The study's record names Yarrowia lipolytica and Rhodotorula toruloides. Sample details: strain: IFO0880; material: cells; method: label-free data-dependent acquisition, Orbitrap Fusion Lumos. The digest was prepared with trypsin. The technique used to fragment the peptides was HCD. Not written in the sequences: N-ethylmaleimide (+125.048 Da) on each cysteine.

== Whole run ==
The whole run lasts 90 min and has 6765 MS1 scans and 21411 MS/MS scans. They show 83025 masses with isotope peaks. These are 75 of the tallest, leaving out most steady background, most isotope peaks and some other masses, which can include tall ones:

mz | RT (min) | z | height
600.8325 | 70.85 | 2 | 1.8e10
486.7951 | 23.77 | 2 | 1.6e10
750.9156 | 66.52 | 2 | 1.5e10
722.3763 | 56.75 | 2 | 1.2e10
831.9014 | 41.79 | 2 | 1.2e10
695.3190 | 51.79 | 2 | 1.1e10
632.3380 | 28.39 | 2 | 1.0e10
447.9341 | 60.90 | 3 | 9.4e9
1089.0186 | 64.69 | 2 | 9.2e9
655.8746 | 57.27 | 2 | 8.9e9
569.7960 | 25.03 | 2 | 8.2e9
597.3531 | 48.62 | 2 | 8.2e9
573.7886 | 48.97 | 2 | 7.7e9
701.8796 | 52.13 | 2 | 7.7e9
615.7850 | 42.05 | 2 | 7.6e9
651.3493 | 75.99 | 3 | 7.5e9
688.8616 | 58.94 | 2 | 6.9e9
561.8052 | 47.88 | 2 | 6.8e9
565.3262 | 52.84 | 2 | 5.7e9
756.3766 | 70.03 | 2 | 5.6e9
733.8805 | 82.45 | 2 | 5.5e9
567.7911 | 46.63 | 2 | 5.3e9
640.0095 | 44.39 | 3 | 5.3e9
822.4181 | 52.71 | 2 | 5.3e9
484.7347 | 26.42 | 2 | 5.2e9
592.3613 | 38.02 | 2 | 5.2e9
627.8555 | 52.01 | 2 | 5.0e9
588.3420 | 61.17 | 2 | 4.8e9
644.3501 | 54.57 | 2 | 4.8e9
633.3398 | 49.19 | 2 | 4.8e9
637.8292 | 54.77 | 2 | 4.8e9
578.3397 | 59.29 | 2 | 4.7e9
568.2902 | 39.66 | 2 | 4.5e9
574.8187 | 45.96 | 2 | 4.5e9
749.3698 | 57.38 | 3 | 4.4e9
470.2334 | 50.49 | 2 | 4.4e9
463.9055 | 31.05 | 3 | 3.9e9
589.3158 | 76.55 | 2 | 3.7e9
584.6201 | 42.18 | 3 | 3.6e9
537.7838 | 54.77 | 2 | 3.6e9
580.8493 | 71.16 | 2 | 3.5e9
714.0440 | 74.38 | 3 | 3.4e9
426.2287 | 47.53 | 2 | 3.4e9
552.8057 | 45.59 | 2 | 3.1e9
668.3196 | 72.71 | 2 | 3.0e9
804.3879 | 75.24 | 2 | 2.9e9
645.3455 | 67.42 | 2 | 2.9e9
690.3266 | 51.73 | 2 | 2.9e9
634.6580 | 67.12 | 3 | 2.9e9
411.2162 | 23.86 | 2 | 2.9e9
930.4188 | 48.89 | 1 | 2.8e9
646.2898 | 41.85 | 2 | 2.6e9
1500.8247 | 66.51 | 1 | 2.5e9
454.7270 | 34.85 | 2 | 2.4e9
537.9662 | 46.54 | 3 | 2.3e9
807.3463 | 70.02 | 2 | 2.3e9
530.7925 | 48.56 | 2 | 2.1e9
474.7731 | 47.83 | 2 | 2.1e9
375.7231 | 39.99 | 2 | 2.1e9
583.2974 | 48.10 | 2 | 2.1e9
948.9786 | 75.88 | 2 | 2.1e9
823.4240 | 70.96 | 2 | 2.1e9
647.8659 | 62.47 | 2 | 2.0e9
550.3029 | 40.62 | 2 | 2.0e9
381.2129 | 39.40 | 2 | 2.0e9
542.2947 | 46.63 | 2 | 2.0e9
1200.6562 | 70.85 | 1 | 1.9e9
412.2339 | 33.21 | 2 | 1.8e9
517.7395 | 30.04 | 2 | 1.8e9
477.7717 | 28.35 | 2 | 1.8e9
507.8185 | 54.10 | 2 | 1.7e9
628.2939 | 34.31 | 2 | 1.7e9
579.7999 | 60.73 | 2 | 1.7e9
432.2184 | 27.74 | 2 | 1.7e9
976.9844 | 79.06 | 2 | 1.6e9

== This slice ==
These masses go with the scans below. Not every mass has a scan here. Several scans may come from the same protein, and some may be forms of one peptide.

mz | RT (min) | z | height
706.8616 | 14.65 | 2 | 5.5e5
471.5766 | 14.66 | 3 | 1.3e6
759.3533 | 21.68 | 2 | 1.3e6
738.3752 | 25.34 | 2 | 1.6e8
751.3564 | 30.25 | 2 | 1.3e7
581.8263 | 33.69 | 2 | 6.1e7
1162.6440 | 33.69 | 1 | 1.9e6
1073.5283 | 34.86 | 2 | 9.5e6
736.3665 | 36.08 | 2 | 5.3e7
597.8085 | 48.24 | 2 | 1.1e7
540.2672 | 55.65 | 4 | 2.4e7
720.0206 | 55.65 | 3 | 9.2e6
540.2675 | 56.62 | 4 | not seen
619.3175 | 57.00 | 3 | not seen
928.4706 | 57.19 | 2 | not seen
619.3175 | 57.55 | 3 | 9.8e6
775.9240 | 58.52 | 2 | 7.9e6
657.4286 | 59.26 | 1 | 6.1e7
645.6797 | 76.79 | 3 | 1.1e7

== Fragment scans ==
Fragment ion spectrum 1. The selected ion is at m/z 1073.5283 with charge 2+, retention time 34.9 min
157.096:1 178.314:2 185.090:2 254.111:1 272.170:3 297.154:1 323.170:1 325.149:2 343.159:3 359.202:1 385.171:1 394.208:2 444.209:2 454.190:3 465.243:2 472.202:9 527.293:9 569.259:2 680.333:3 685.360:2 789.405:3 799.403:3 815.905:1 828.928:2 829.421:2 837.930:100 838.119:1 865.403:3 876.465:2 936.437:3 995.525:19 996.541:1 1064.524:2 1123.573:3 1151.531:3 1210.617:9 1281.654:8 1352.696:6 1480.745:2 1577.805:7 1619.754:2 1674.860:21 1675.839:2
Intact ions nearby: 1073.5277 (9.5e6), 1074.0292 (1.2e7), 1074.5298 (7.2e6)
Rank 1: SPSAEPPQAASQPVNGTPASPR
Estimated confidence: 99%
Annotation: 157.096: a2+; 185.090: b2+; 254.111: b3-H2O+; 272.170: y2+; 297.154: int PQA; 323.170: int PPQ; 325.149: b4-H2O+; 343.159: b4+; 359.202: y3+; 385.171: int PSAE; 394.208: int PPQA; 444.209: a5+; 454.190: b5-H2O+; 465.243: int PPQAA; 472.202: b5+; 527.293: y5+; 569.259: b6+; 685.360: y7+; 789.405: y16++; 799.403: y8+; 828.928: y17-H2O++; 829.421: y17-NH3++; 837.930: y17++; 865.403: b9+; 936.437: b10+; 995.525: y10+; 1064.524: parent-H2O++; 1123.573: y11+; 1151.531: b12+; 1210.617: y12+; 1281.654: y13+; 1352.696: y14+; 1480.745: y15+; 1577.805: y16+; 1619.754: b17+; 1674.860: y17+

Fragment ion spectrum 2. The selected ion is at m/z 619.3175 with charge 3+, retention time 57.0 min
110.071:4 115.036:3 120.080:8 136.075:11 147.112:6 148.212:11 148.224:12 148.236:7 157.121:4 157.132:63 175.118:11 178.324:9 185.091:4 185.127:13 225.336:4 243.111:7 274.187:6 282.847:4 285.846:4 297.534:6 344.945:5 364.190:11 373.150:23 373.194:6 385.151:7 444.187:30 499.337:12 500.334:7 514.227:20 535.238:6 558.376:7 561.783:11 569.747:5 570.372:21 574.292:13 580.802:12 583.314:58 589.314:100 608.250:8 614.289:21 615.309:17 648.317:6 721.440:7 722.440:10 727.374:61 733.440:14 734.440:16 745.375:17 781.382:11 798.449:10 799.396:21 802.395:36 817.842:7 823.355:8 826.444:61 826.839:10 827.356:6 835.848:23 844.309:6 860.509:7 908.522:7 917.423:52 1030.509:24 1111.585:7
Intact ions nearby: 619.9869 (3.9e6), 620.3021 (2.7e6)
Rank 1: RAAEEGLVIDGPLDDASK
Estimated confidence: 99%
Annotation: 147.112: y1+; 364.190: b7++; 373.194: y7++; 535.238: y5+; 614.289: b6+; 648.317: y6+; 727.374: b7+; 745.375: y7+; 798.449: a8+; 802.395: y8+; 826.444: b8+; 917.423: y9+; 1030.509: y10+; 1111.585: b11+

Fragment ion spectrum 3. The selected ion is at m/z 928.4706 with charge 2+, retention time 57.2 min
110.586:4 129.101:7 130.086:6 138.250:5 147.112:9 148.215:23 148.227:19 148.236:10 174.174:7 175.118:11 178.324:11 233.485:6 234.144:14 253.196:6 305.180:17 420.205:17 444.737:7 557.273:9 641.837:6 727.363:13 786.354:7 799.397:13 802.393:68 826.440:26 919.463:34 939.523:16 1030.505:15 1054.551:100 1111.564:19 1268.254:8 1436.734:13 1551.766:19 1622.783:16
Same neutral mass as scan 2, in a different charge state and at about the same time. Recurring here: that scan's b7+, b8+, b11+, y1+, y8+ and y10+.
Rank 1: RAAEEGLVIDGPLDDASK
Estimated confidence: 99%
Annotation: 129.101: y1-H2O+; 130.086: y1-NH3+; 147.112: y1+; 234.144: y2+; 305.180: y3+; 420.205: y4+; 557.273: b5+; 641.837: y13-NH3++; 727.363: b7+; 802.393: y8+; 826.440: b8+; 919.463: parent-H2O++; 939.523: b9+; 1030.505: y10+; 1054.551: b10+; 1111.564: b11+; 1436.734: b14+; 1551.766: b15+; 1622.783: b16+

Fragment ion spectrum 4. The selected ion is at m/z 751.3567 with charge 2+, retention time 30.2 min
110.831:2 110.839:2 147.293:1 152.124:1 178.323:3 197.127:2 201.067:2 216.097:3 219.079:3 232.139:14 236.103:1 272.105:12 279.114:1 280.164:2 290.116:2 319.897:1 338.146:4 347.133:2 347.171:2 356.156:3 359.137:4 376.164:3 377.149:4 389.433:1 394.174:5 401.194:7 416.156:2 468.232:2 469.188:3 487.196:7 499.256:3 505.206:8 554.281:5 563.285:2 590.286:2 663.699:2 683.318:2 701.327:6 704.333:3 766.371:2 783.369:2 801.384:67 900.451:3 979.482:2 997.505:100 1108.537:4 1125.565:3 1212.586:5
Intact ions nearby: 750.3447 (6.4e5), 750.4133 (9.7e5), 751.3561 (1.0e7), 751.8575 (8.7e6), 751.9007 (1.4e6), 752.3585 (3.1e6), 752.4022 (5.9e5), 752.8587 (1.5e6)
Rank 1: ASMSQPVPGTQAN[Deamidated]GR
Estimated confidence: 98%
Annotation: 197.127: int PV; 201.067: int SM-H2O; 216.097: int SQ; 219.079: int SM; 232.139: y2+; 272.105: b3-H2O+; 290.116: b3+; 359.137: b4-H2O+; 377.149: b4+; 401.194: y8++; 487.196: b5-H2O+; 499.256: y10++; 505.206: b5+; 554.281: y11-H2O++; 563.285: y11++; 683.318: b7-H2O+; 701.327: b7+; 704.333: y7+; 783.369: y8-H2O+; 801.384: y8+; 900.451: y9+; 997.505: y10+; 1108.537: y11-NH3+; 1125.565: y11+; 1212.586: y12+

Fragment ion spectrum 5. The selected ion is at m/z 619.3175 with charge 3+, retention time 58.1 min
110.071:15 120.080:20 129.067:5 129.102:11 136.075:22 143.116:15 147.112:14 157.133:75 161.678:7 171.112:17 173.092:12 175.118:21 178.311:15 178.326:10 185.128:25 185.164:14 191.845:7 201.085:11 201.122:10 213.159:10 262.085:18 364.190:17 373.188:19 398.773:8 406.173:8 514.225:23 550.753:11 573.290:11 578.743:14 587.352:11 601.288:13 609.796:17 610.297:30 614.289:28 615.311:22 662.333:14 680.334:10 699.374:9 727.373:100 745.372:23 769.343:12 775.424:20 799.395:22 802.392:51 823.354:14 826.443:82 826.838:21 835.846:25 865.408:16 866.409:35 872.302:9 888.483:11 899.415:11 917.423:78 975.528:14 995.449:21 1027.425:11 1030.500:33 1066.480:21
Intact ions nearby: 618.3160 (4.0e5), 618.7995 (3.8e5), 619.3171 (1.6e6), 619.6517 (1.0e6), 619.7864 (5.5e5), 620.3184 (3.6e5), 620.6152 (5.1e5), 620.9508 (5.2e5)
Same precursor as scan 2. Shared peaks include that scan's b7++, b8+, y1+, y7+, y7++, y8+, y9+ and y10+.
Rank 1: RAAEEGLVIDGPLDDASK
Estimated confidence: 90%
Annotation: 129.102: y1-H2O+; 147.112: y1+; 364.190: b7++; 373.188: y7++; 614.289: b6+; 699.374: a7+; 727.373: b7+; 745.372: y7+; 802.392: y8+; 826.443: b8+; 899.415: y9-H2O+; 917.423: y9+; 1030.500: y10+

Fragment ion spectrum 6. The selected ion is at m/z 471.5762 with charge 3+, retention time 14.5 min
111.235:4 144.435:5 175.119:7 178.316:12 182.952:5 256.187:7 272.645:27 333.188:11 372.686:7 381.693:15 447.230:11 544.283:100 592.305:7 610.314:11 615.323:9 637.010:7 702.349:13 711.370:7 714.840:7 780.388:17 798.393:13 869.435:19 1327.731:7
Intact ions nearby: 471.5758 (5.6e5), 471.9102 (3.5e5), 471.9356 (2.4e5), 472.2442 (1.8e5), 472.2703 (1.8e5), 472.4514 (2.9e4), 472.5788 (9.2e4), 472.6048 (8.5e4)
Rank 1: KPDPATTSAPNSAR
Estimated confidence: 99%
Annotation: 175.119: y1+; 272.645: y5++; 333.188: y3+; 447.230: y4+; 544.283: y5+; 592.305: b6-H2O+; 610.314: b6+; 615.323: y6+; 702.349: y7+; 711.370: b7+; 780.388: b8-H2O+; 798.393: b8+; 869.435: b9+

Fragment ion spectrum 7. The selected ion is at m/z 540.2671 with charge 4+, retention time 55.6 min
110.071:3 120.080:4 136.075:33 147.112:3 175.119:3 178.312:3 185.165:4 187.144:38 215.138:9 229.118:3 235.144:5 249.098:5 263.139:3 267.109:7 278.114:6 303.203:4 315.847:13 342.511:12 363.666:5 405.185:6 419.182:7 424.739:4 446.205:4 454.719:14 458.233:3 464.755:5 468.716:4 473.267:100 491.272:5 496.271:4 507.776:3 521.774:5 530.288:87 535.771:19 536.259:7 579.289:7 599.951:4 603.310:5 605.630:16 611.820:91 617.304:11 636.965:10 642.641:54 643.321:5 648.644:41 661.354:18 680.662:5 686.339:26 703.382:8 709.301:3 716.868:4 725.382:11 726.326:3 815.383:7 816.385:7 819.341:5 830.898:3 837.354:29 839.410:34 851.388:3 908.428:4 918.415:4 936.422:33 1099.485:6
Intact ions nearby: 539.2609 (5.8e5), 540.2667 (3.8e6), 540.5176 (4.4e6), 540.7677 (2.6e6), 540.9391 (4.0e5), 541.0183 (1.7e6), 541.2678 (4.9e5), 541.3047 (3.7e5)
Rank 1: TLEHCQVYNPLRPYGSR
Estimated confidence: 99%
Annotation: 110.071: Imm-H; 136.075: Imm-Y; 175.119: y1+; 187.144: a2+; 215.138: b2+; 235.144: int VY-CO; 249.098: int EH-H2O; 263.139: int VY; 267.109: int EH; 278.114: int YN; 315.847: y8+++; 419.182: b6++; 424.739: y7++; 464.755: y8-NH3++; 468.716: b7++; 473.267: y8++; 521.774: y9-NH3++; 530.288: y9++; 535.771: parent-H2O++++; 579.289: y5+; 603.310: y10-NH3++; 605.630: y14+++; 611.820: y10++; 648.644: y15+++; 661.354: y11++; 686.339: y16+++; 709.301: b5+; 716.868: y12-NH3++; 725.382: y12++; 819.341: b6-H2O+; 830.898: y13-NH3++; 837.354: b6+; 839.410: y13++; 908.428: a7+; 918.415: b7-H2O+; 936.422: b7+; 1099.485: b8+

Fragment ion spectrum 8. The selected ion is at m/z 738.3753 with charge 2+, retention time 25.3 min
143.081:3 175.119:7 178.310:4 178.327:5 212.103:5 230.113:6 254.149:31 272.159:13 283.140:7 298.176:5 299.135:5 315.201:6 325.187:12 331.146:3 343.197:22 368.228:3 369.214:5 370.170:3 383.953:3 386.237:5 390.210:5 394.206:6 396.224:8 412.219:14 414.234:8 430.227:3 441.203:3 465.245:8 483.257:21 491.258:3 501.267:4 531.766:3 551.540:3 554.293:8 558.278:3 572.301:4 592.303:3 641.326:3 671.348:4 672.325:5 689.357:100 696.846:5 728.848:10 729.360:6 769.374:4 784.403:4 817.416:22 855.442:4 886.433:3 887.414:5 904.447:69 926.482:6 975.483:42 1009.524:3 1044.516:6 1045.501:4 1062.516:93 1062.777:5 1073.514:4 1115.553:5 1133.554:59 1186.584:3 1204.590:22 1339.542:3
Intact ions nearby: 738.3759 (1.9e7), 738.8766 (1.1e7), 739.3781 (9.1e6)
Rank 1: ASLAASASQPTTSQR
Estimated confidence: 99%
Annotation: 143.081: int AA; 175.119: y1+; 212.103: int AAS-H2O; 230.113: int AAS; 254.149: b3-H2O+; 272.159: b3+; 315.201: a4+; 325.187: b4-H2O+; 343.197: b4+; 386.237: a5+; 390.210: y3+; 396.224: b5-H2O+; 414.234: b5+; 483.257: b6-H2O+; 491.258: y4+; 501.267: b6+; 531.766: y10++; 554.293: b7-H2O+; 558.278: y11-H2O++; 572.301: b7+; 592.303: y5+; 641.326: b8-H2O+; 671.348: y6-H2O+; 672.325: y6-NH3+; 689.357: y6+; 817.416: y7+; 886.433: y8-H2O+; 887.414: y8-NH3+; 904.447: y8+; 975.483: y9+; 1062.516: y10+; 1133.554: y11+; 1186.584: y12-H2O+; 1204.590: y12+

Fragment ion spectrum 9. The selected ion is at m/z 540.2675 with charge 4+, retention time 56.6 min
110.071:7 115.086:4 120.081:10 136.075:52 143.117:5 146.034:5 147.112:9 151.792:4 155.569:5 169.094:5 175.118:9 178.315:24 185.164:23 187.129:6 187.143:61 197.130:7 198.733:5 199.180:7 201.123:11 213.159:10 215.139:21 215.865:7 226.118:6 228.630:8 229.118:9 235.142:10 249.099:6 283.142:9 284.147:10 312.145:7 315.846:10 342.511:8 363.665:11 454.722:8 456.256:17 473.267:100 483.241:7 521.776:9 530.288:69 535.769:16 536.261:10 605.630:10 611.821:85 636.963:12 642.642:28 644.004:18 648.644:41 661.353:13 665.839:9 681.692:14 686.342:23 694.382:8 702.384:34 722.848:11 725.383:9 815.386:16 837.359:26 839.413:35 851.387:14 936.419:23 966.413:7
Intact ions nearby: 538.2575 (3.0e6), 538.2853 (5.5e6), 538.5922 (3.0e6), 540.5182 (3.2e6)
The same precursor as scan 7. Shared peaks include that scan's y9++, y10++, y11++, y12++, y13++, y14+++, y15+++ and y16+++.
Rank 1: TLEHCQVYNPLRPYGSR
Estimated confidence: 99%
Annotation: 110.071: Imm-H; 136.075: Imm-Y; 175.118: y1+; 187.143: a2+; 197.130: b2-H2O+; 215.139: b2+; 315.846: y8+++; 473.267: y8++; 521.776: y9-NH3++; 530.288: y9++; 535.769: parent-H2O++++; 605.630: y14+++; 611.821: y10++; 648.644: y15+++; 661.353: y11++; 686.342: y16+++; 725.383: y12++; 837.359: b6+; 839.413: y13++; 936.419: b7+

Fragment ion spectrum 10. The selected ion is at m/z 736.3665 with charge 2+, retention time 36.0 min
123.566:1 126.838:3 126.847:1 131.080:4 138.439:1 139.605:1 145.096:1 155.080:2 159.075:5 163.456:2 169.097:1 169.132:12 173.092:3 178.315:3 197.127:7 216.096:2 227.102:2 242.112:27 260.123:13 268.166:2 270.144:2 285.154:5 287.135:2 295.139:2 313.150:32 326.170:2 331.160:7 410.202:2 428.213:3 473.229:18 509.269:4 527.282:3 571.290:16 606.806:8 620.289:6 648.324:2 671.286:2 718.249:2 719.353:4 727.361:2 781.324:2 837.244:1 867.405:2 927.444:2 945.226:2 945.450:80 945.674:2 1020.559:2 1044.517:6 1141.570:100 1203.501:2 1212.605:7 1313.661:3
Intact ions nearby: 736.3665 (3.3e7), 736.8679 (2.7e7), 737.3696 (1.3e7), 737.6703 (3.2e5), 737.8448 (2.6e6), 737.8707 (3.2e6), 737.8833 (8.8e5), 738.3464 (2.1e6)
Rank 1: SATAPVPEVSEEQK
Estimated confidence: 99%
Annotation: 131.080: a2+; 145.096: int AT-CO; 155.080: int AT-H2O; 159.075: b2+; 169.097: int AP; 169.132: int PV-CO; 173.092: int AT; 197.127: int PV; 227.102: int PE; 242.112: b3-H2O+; 260.123: b3+; 268.166: int APV; 270.144: int TAP; 313.150: b4-H2O+; 326.170: int VPE; 331.160: b4+; 410.202: b5-H2O+; 428.213: b5+; 473.229: y8++; 509.269: b6-H2O+; 527.282: b6+; 571.290: y10++; 606.806: y11++; 620.289: y5+; 648.324: y12-H2O++; 671.286: int PEVSEE; 719.353: y6+; 727.361: parent-H2O++; 927.444: y8-H2O+; 945.450: y8+; 1044.517: y9+; 1141.570: y10+; 1212.605: y11+; 1313.661: y12+

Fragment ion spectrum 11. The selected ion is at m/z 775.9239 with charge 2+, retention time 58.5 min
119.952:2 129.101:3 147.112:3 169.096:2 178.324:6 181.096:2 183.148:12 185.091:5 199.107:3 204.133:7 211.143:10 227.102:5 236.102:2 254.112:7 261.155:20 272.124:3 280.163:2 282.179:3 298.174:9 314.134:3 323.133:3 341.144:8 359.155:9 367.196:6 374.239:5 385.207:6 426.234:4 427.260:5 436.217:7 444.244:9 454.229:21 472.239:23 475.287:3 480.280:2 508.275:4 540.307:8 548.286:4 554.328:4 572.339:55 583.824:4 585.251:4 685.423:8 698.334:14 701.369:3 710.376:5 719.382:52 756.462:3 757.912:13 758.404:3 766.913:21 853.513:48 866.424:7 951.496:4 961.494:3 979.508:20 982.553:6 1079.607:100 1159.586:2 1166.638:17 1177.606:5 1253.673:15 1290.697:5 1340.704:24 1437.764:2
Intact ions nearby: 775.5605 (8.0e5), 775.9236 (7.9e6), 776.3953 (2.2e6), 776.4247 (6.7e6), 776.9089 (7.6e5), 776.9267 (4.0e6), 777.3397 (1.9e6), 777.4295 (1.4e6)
Rank 1: LPSSSPEPALPTIGGK
Estimated confidence: 99%
Annotation: 129.101: y1-H2O+; 147.112: y1+; 169.096: int PA; 181.096: int PT-H2O; 183.148: a2+; 185.091: int PS; 199.107: int PT; 204.133: y2+; 211.143: b2+; 227.102: int PE; 254.112: int PSS-H2O; 261.155: y3+; 272.124: int PSS; 280.163: b3-H2O+; 282.179: int PAL; 298.174: b3+; 314.134: int SPE; 359.155: int PSSS; 367.196: b4-H2O+; 374.239: y4+; 385.207: b4+; 426.234: int PTIGG; 427.260: y9++; 444.244: a5+; 454.229: b5-H2O+; 472.239: b5+; 475.287: y5+; 480.280: int PALPT; 508.275: int PEPAL; 540.307: y11++; 554.328: y6-H2O+; 572.339: y6+; 583.824: y12++; 585.251: int PSSSPE; 685.423: y7+; 698.334: b7+; 710.376: y15-H2O++; 719.382: y15++; 756.462: y8+; 766.913: parent-H2O++; 853.513: y9+; 866.424: b9+; 961.494: b10-H2O+; 979.508: b10+; 982.553: y10+; 1079.607: y11+; 1166.638: y12+; 1177.606: b12+; 1253.673: y13+; 1290.697: b13+; 1340.704: y14+; 1437.764: y15+

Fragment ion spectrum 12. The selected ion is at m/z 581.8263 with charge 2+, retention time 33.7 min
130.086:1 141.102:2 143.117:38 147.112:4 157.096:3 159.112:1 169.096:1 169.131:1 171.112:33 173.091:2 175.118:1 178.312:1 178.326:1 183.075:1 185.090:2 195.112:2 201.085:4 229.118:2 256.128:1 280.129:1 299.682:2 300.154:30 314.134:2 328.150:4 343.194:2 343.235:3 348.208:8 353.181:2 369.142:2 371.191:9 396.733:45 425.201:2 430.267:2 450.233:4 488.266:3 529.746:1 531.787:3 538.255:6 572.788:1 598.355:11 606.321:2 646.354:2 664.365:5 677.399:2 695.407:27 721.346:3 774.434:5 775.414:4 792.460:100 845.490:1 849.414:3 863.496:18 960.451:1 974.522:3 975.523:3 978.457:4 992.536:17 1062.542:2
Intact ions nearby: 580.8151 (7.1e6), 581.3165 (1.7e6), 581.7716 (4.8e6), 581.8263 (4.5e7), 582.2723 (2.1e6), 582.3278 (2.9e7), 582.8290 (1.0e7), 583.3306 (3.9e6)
Rank 1: AVEAPPPASPVK
Estimated confidence: 99%
Annotation: 130.086: y1-NH3+; 141.102: int AP-CO; 143.117: a2+; 147.112: y1+; 157.096: int SP-CO; 169.096: int AP; 171.112: b2+; 173.091: int EA-CO; 183.075: int EA-H2O; 185.090: int SP; 195.112: int PP; 201.085: int EA; 229.118: int VE; 256.128: int PAS; 299.682: y6++; 300.154: b3+; 343.235: y3+; 348.208: y7++; 353.181: b4-H2O+; 371.191: b4+; 396.733: y8++; 430.267: y4+; 450.233: b5-H2O+; 488.266: y10-NH3++; 598.355: y6+; 677.399: y7-H2O+; 695.407: y7+; 792.460: y8+; 845.490: y9-H2O+; 863.496: y9+; 974.522: y10-H2O+; 975.523: y10-NH3+; 992.536: y10+

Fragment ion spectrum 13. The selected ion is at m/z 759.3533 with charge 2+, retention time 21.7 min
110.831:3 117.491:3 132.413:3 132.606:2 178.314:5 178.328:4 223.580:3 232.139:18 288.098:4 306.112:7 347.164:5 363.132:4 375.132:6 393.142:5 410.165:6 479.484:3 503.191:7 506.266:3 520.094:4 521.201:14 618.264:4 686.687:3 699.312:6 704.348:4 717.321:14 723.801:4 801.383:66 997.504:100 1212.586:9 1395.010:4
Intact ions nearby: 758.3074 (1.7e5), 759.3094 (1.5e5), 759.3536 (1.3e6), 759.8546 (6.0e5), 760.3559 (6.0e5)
Relative to scan 4, this peptide measures about 15.99 Da heavier. Recurring here: that scan's y2+, y8+, y10+ and y12+. Shifted by that mass: that scan's b3+ to 306.112, b4+ to 393.142, b5+ to 521.201, b7+ to 717.321.
Rank 1: ASM[Oxidation]SQPVPGTQAN[Deamidated]GR
Estimated confidence: 99%
Annotation: 232.139: y2+; 288.098: b3-H2O+; 306.112: b3+; 347.164: y3+; 363.132: int M[Oxidation]SQ; 375.132: b4-H2O+; 393.142: b4+; 503.191: b5-H2O+; 521.201: b5+; 618.264: b6+; 699.312: b7-H2O+; 717.321: b7+; 801.383: y8+; 997.504: y10+; 1212.586: y12+

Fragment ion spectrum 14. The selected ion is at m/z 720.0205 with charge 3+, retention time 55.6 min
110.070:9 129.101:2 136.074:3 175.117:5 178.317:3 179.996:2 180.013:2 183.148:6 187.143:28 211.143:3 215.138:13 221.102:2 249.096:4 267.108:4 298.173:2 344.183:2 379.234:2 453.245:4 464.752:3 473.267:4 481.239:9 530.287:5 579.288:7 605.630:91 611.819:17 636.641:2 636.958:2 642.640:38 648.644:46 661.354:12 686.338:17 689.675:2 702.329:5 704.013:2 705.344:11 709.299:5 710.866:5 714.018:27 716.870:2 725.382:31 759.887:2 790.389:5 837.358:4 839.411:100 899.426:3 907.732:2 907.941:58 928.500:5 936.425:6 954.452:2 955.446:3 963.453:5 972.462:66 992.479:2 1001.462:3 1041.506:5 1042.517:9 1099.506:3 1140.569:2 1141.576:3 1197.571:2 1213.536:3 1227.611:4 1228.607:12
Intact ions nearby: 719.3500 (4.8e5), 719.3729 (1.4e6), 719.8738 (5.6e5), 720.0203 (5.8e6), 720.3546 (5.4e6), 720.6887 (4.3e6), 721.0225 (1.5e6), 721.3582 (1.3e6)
The same neutral mass as scan 7, in a different charge state and at about the same time. Recurring here: scan 7's y9++, y10++, y11++, y12++, y13++, y14+++, y15+++ and y16+++.
Rank 1: TLEHCQVYNPLRPYGSR
Estimated confidence: 99%
Annotation: 110.070: Imm-H; 136.074: Imm-Y; 175.117: y1+; 183.148: int PL-CO; 187.143: a2+; 211.143: int PL; 215.138: b2+; 249.096: int EH-H2O; 267.108: int EH; 344.183: b3+; 453.245: a4+; 464.752: y8-NH3++; 473.267: y8++; 481.239: b4+; 530.287: y9++; 579.288: y5+; 605.630: y14+++; 611.819: y10++; 648.644: y15+++; 661.354: y11++; 686.338: y16+++; 709.299: b5+; 714.018: parent-H2O+++; 716.870: y12-NH3++; 725.382: y12++; 790.389: b12++; 837.358: b6+; 839.411: y13++; 899.426: y14-NH3++; 907.941: y14++; 928.500: y8-NH3+; 936.425: b7+; 963.453: y15-H2O++; 972.462: y15++; 992.479: b16++; 1213.536: b9+

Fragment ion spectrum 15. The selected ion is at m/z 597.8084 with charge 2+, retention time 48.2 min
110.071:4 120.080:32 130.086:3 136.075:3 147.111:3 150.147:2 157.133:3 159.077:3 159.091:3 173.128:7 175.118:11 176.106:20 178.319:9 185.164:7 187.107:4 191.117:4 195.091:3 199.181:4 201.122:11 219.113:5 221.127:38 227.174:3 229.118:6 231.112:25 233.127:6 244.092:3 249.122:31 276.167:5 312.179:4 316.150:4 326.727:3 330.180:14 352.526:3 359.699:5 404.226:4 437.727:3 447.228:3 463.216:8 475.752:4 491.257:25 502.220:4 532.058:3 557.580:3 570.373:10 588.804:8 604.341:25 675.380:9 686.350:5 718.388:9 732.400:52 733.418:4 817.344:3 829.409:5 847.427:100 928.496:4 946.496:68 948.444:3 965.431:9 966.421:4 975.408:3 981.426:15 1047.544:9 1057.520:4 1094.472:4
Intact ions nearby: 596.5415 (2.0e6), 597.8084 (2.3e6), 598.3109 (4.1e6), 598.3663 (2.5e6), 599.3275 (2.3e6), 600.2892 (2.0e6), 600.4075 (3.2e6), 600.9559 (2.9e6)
Rank 1: FTVDGALSQTR
Estimated confidence: 99%
Annotation: 120.080: Imm-F; 173.128: int TV-CO; 175.118: y1+; 201.122: int TV; 221.127: a2+; 231.112: b2-H2O+; 244.092: int DGA; 249.122: b2+; 276.167: y2+; 316.150: int TVD; 330.180: b3-H2O+; 404.226: y3+; 463.216: b4+; 491.257: y4+; 588.804: parent-H2O++; 604.341: y5+; 675.380: y6+; 686.350: b7-H2O+; 732.400: y7+; 829.409: y8-H2O+; 847.427: y8+; 946.496: y9+; 1047.544: y10+

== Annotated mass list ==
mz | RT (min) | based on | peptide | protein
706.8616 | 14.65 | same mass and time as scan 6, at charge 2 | KPDPATTSAPNSAR | FGENESH: predicted gene_6.502 protein (A0A0K3CDA4)
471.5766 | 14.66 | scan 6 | KPDPATTSAPNSAR | FGENESH: predicted gene_6.502 protein (A0A0K3CDA4)
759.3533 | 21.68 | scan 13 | ASM[Oxidation]SQPVPGTQAN[Deamidated]GR | FGENESH: predicted gene_6.502 protein (A0A0K3CDA4)
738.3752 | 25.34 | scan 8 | ASLAASASQPTTSQR | FGENESH: predicted gene_6.502 protein (A0A0K3CDA4)
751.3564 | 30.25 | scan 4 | ASMSQPVPGTQAN[Deamidated]GR | FGENESH: predicted gene_6.502 protein (A0A0K3CDA4)
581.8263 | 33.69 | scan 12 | AVEAPPPASPVK | FGENESH: predicted gene_6.502 protein (A0A0K3CDA4)
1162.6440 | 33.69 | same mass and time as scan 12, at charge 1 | AVEAPPPASPVK | FGENESH: predicted gene_6.502 protein (A0A0K3CDA4)
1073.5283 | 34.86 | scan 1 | SPSAEPPQAASQPVNGTPASPR | FGENESH: predicted gene_6.502 protein (A0A0K3CDA4)
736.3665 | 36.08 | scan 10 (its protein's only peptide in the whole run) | SATAPVPEVSEEQK | BY PROTMAP: gi|472586485|gb|EMS24004.1| DNA-binding SAP domain containing protein [Rhodosporidium toruloides NP11] gi|647397889|emb|CDR41281.1| RHTO0S06e00276g1_1 [Rhodosporidium toruloides] (A0A0K3C7Z6) (rests on one peptide)
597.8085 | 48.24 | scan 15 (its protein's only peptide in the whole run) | FTVDGALSQTR | RHTO0S01e10418g1_1 (A0A061AMM4) (rests on one peptide)
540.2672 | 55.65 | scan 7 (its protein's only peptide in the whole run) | TLEHCQVYNPLRPYGSR | Methylenetetrahydrofolate dehydrogenase (A0A0K3CAM5) (rests on one peptide)
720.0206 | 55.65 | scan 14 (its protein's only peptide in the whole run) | TLEHCQVYNPLRPYGSR | Methylenetetrahydrofolate dehydrogenase (A0A0K3CAM5) (rests on one peptide)
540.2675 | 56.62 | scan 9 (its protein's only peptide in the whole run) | TLEHCQVYNPLRPYGSR | Methylenetetrahydrofolate dehydrogenase (A0A0K3CAM5) (rests on one peptide)
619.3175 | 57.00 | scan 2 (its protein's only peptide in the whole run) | RAAEEGLVIDGPLDDASK | tRNA-dihydrouridine(16/17) synthase [NAD(P)(+)] (A0A0K3CI51) (rests on one peptide)
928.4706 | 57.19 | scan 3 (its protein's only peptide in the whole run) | RAAEEGLVIDGPLDDASK | tRNA-dihydrouridine(16/17) synthase [NAD(P)(+)] (A0A0K3CI51) (rests on one peptide)
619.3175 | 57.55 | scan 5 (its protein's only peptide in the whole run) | RAAEEGLVIDGPLDDASK | tRNA-dihydrouridine(16/17) synthase [NAD(P)(+)] (A0A0K3CI51) (rests on one peptide)
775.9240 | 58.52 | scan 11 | LPSSSPEPALPTIGGK | FGENESH: predicted gene_6.502 protein (A0A0K3CDA4)
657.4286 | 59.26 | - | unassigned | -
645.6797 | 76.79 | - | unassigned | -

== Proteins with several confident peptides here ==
- Scans 1, 4, 6, 8, 11, 12 and 13: 6 peptides of FGENESH: predicted gene_6.502 protein (FGENESH: predicted gene_6.502, A0A0K3CDA4). These scans cover residues 302-313, 793-808, 1298-1319, 1327-1340, 1387-1401 and 1439-1453 of its 1516 residues.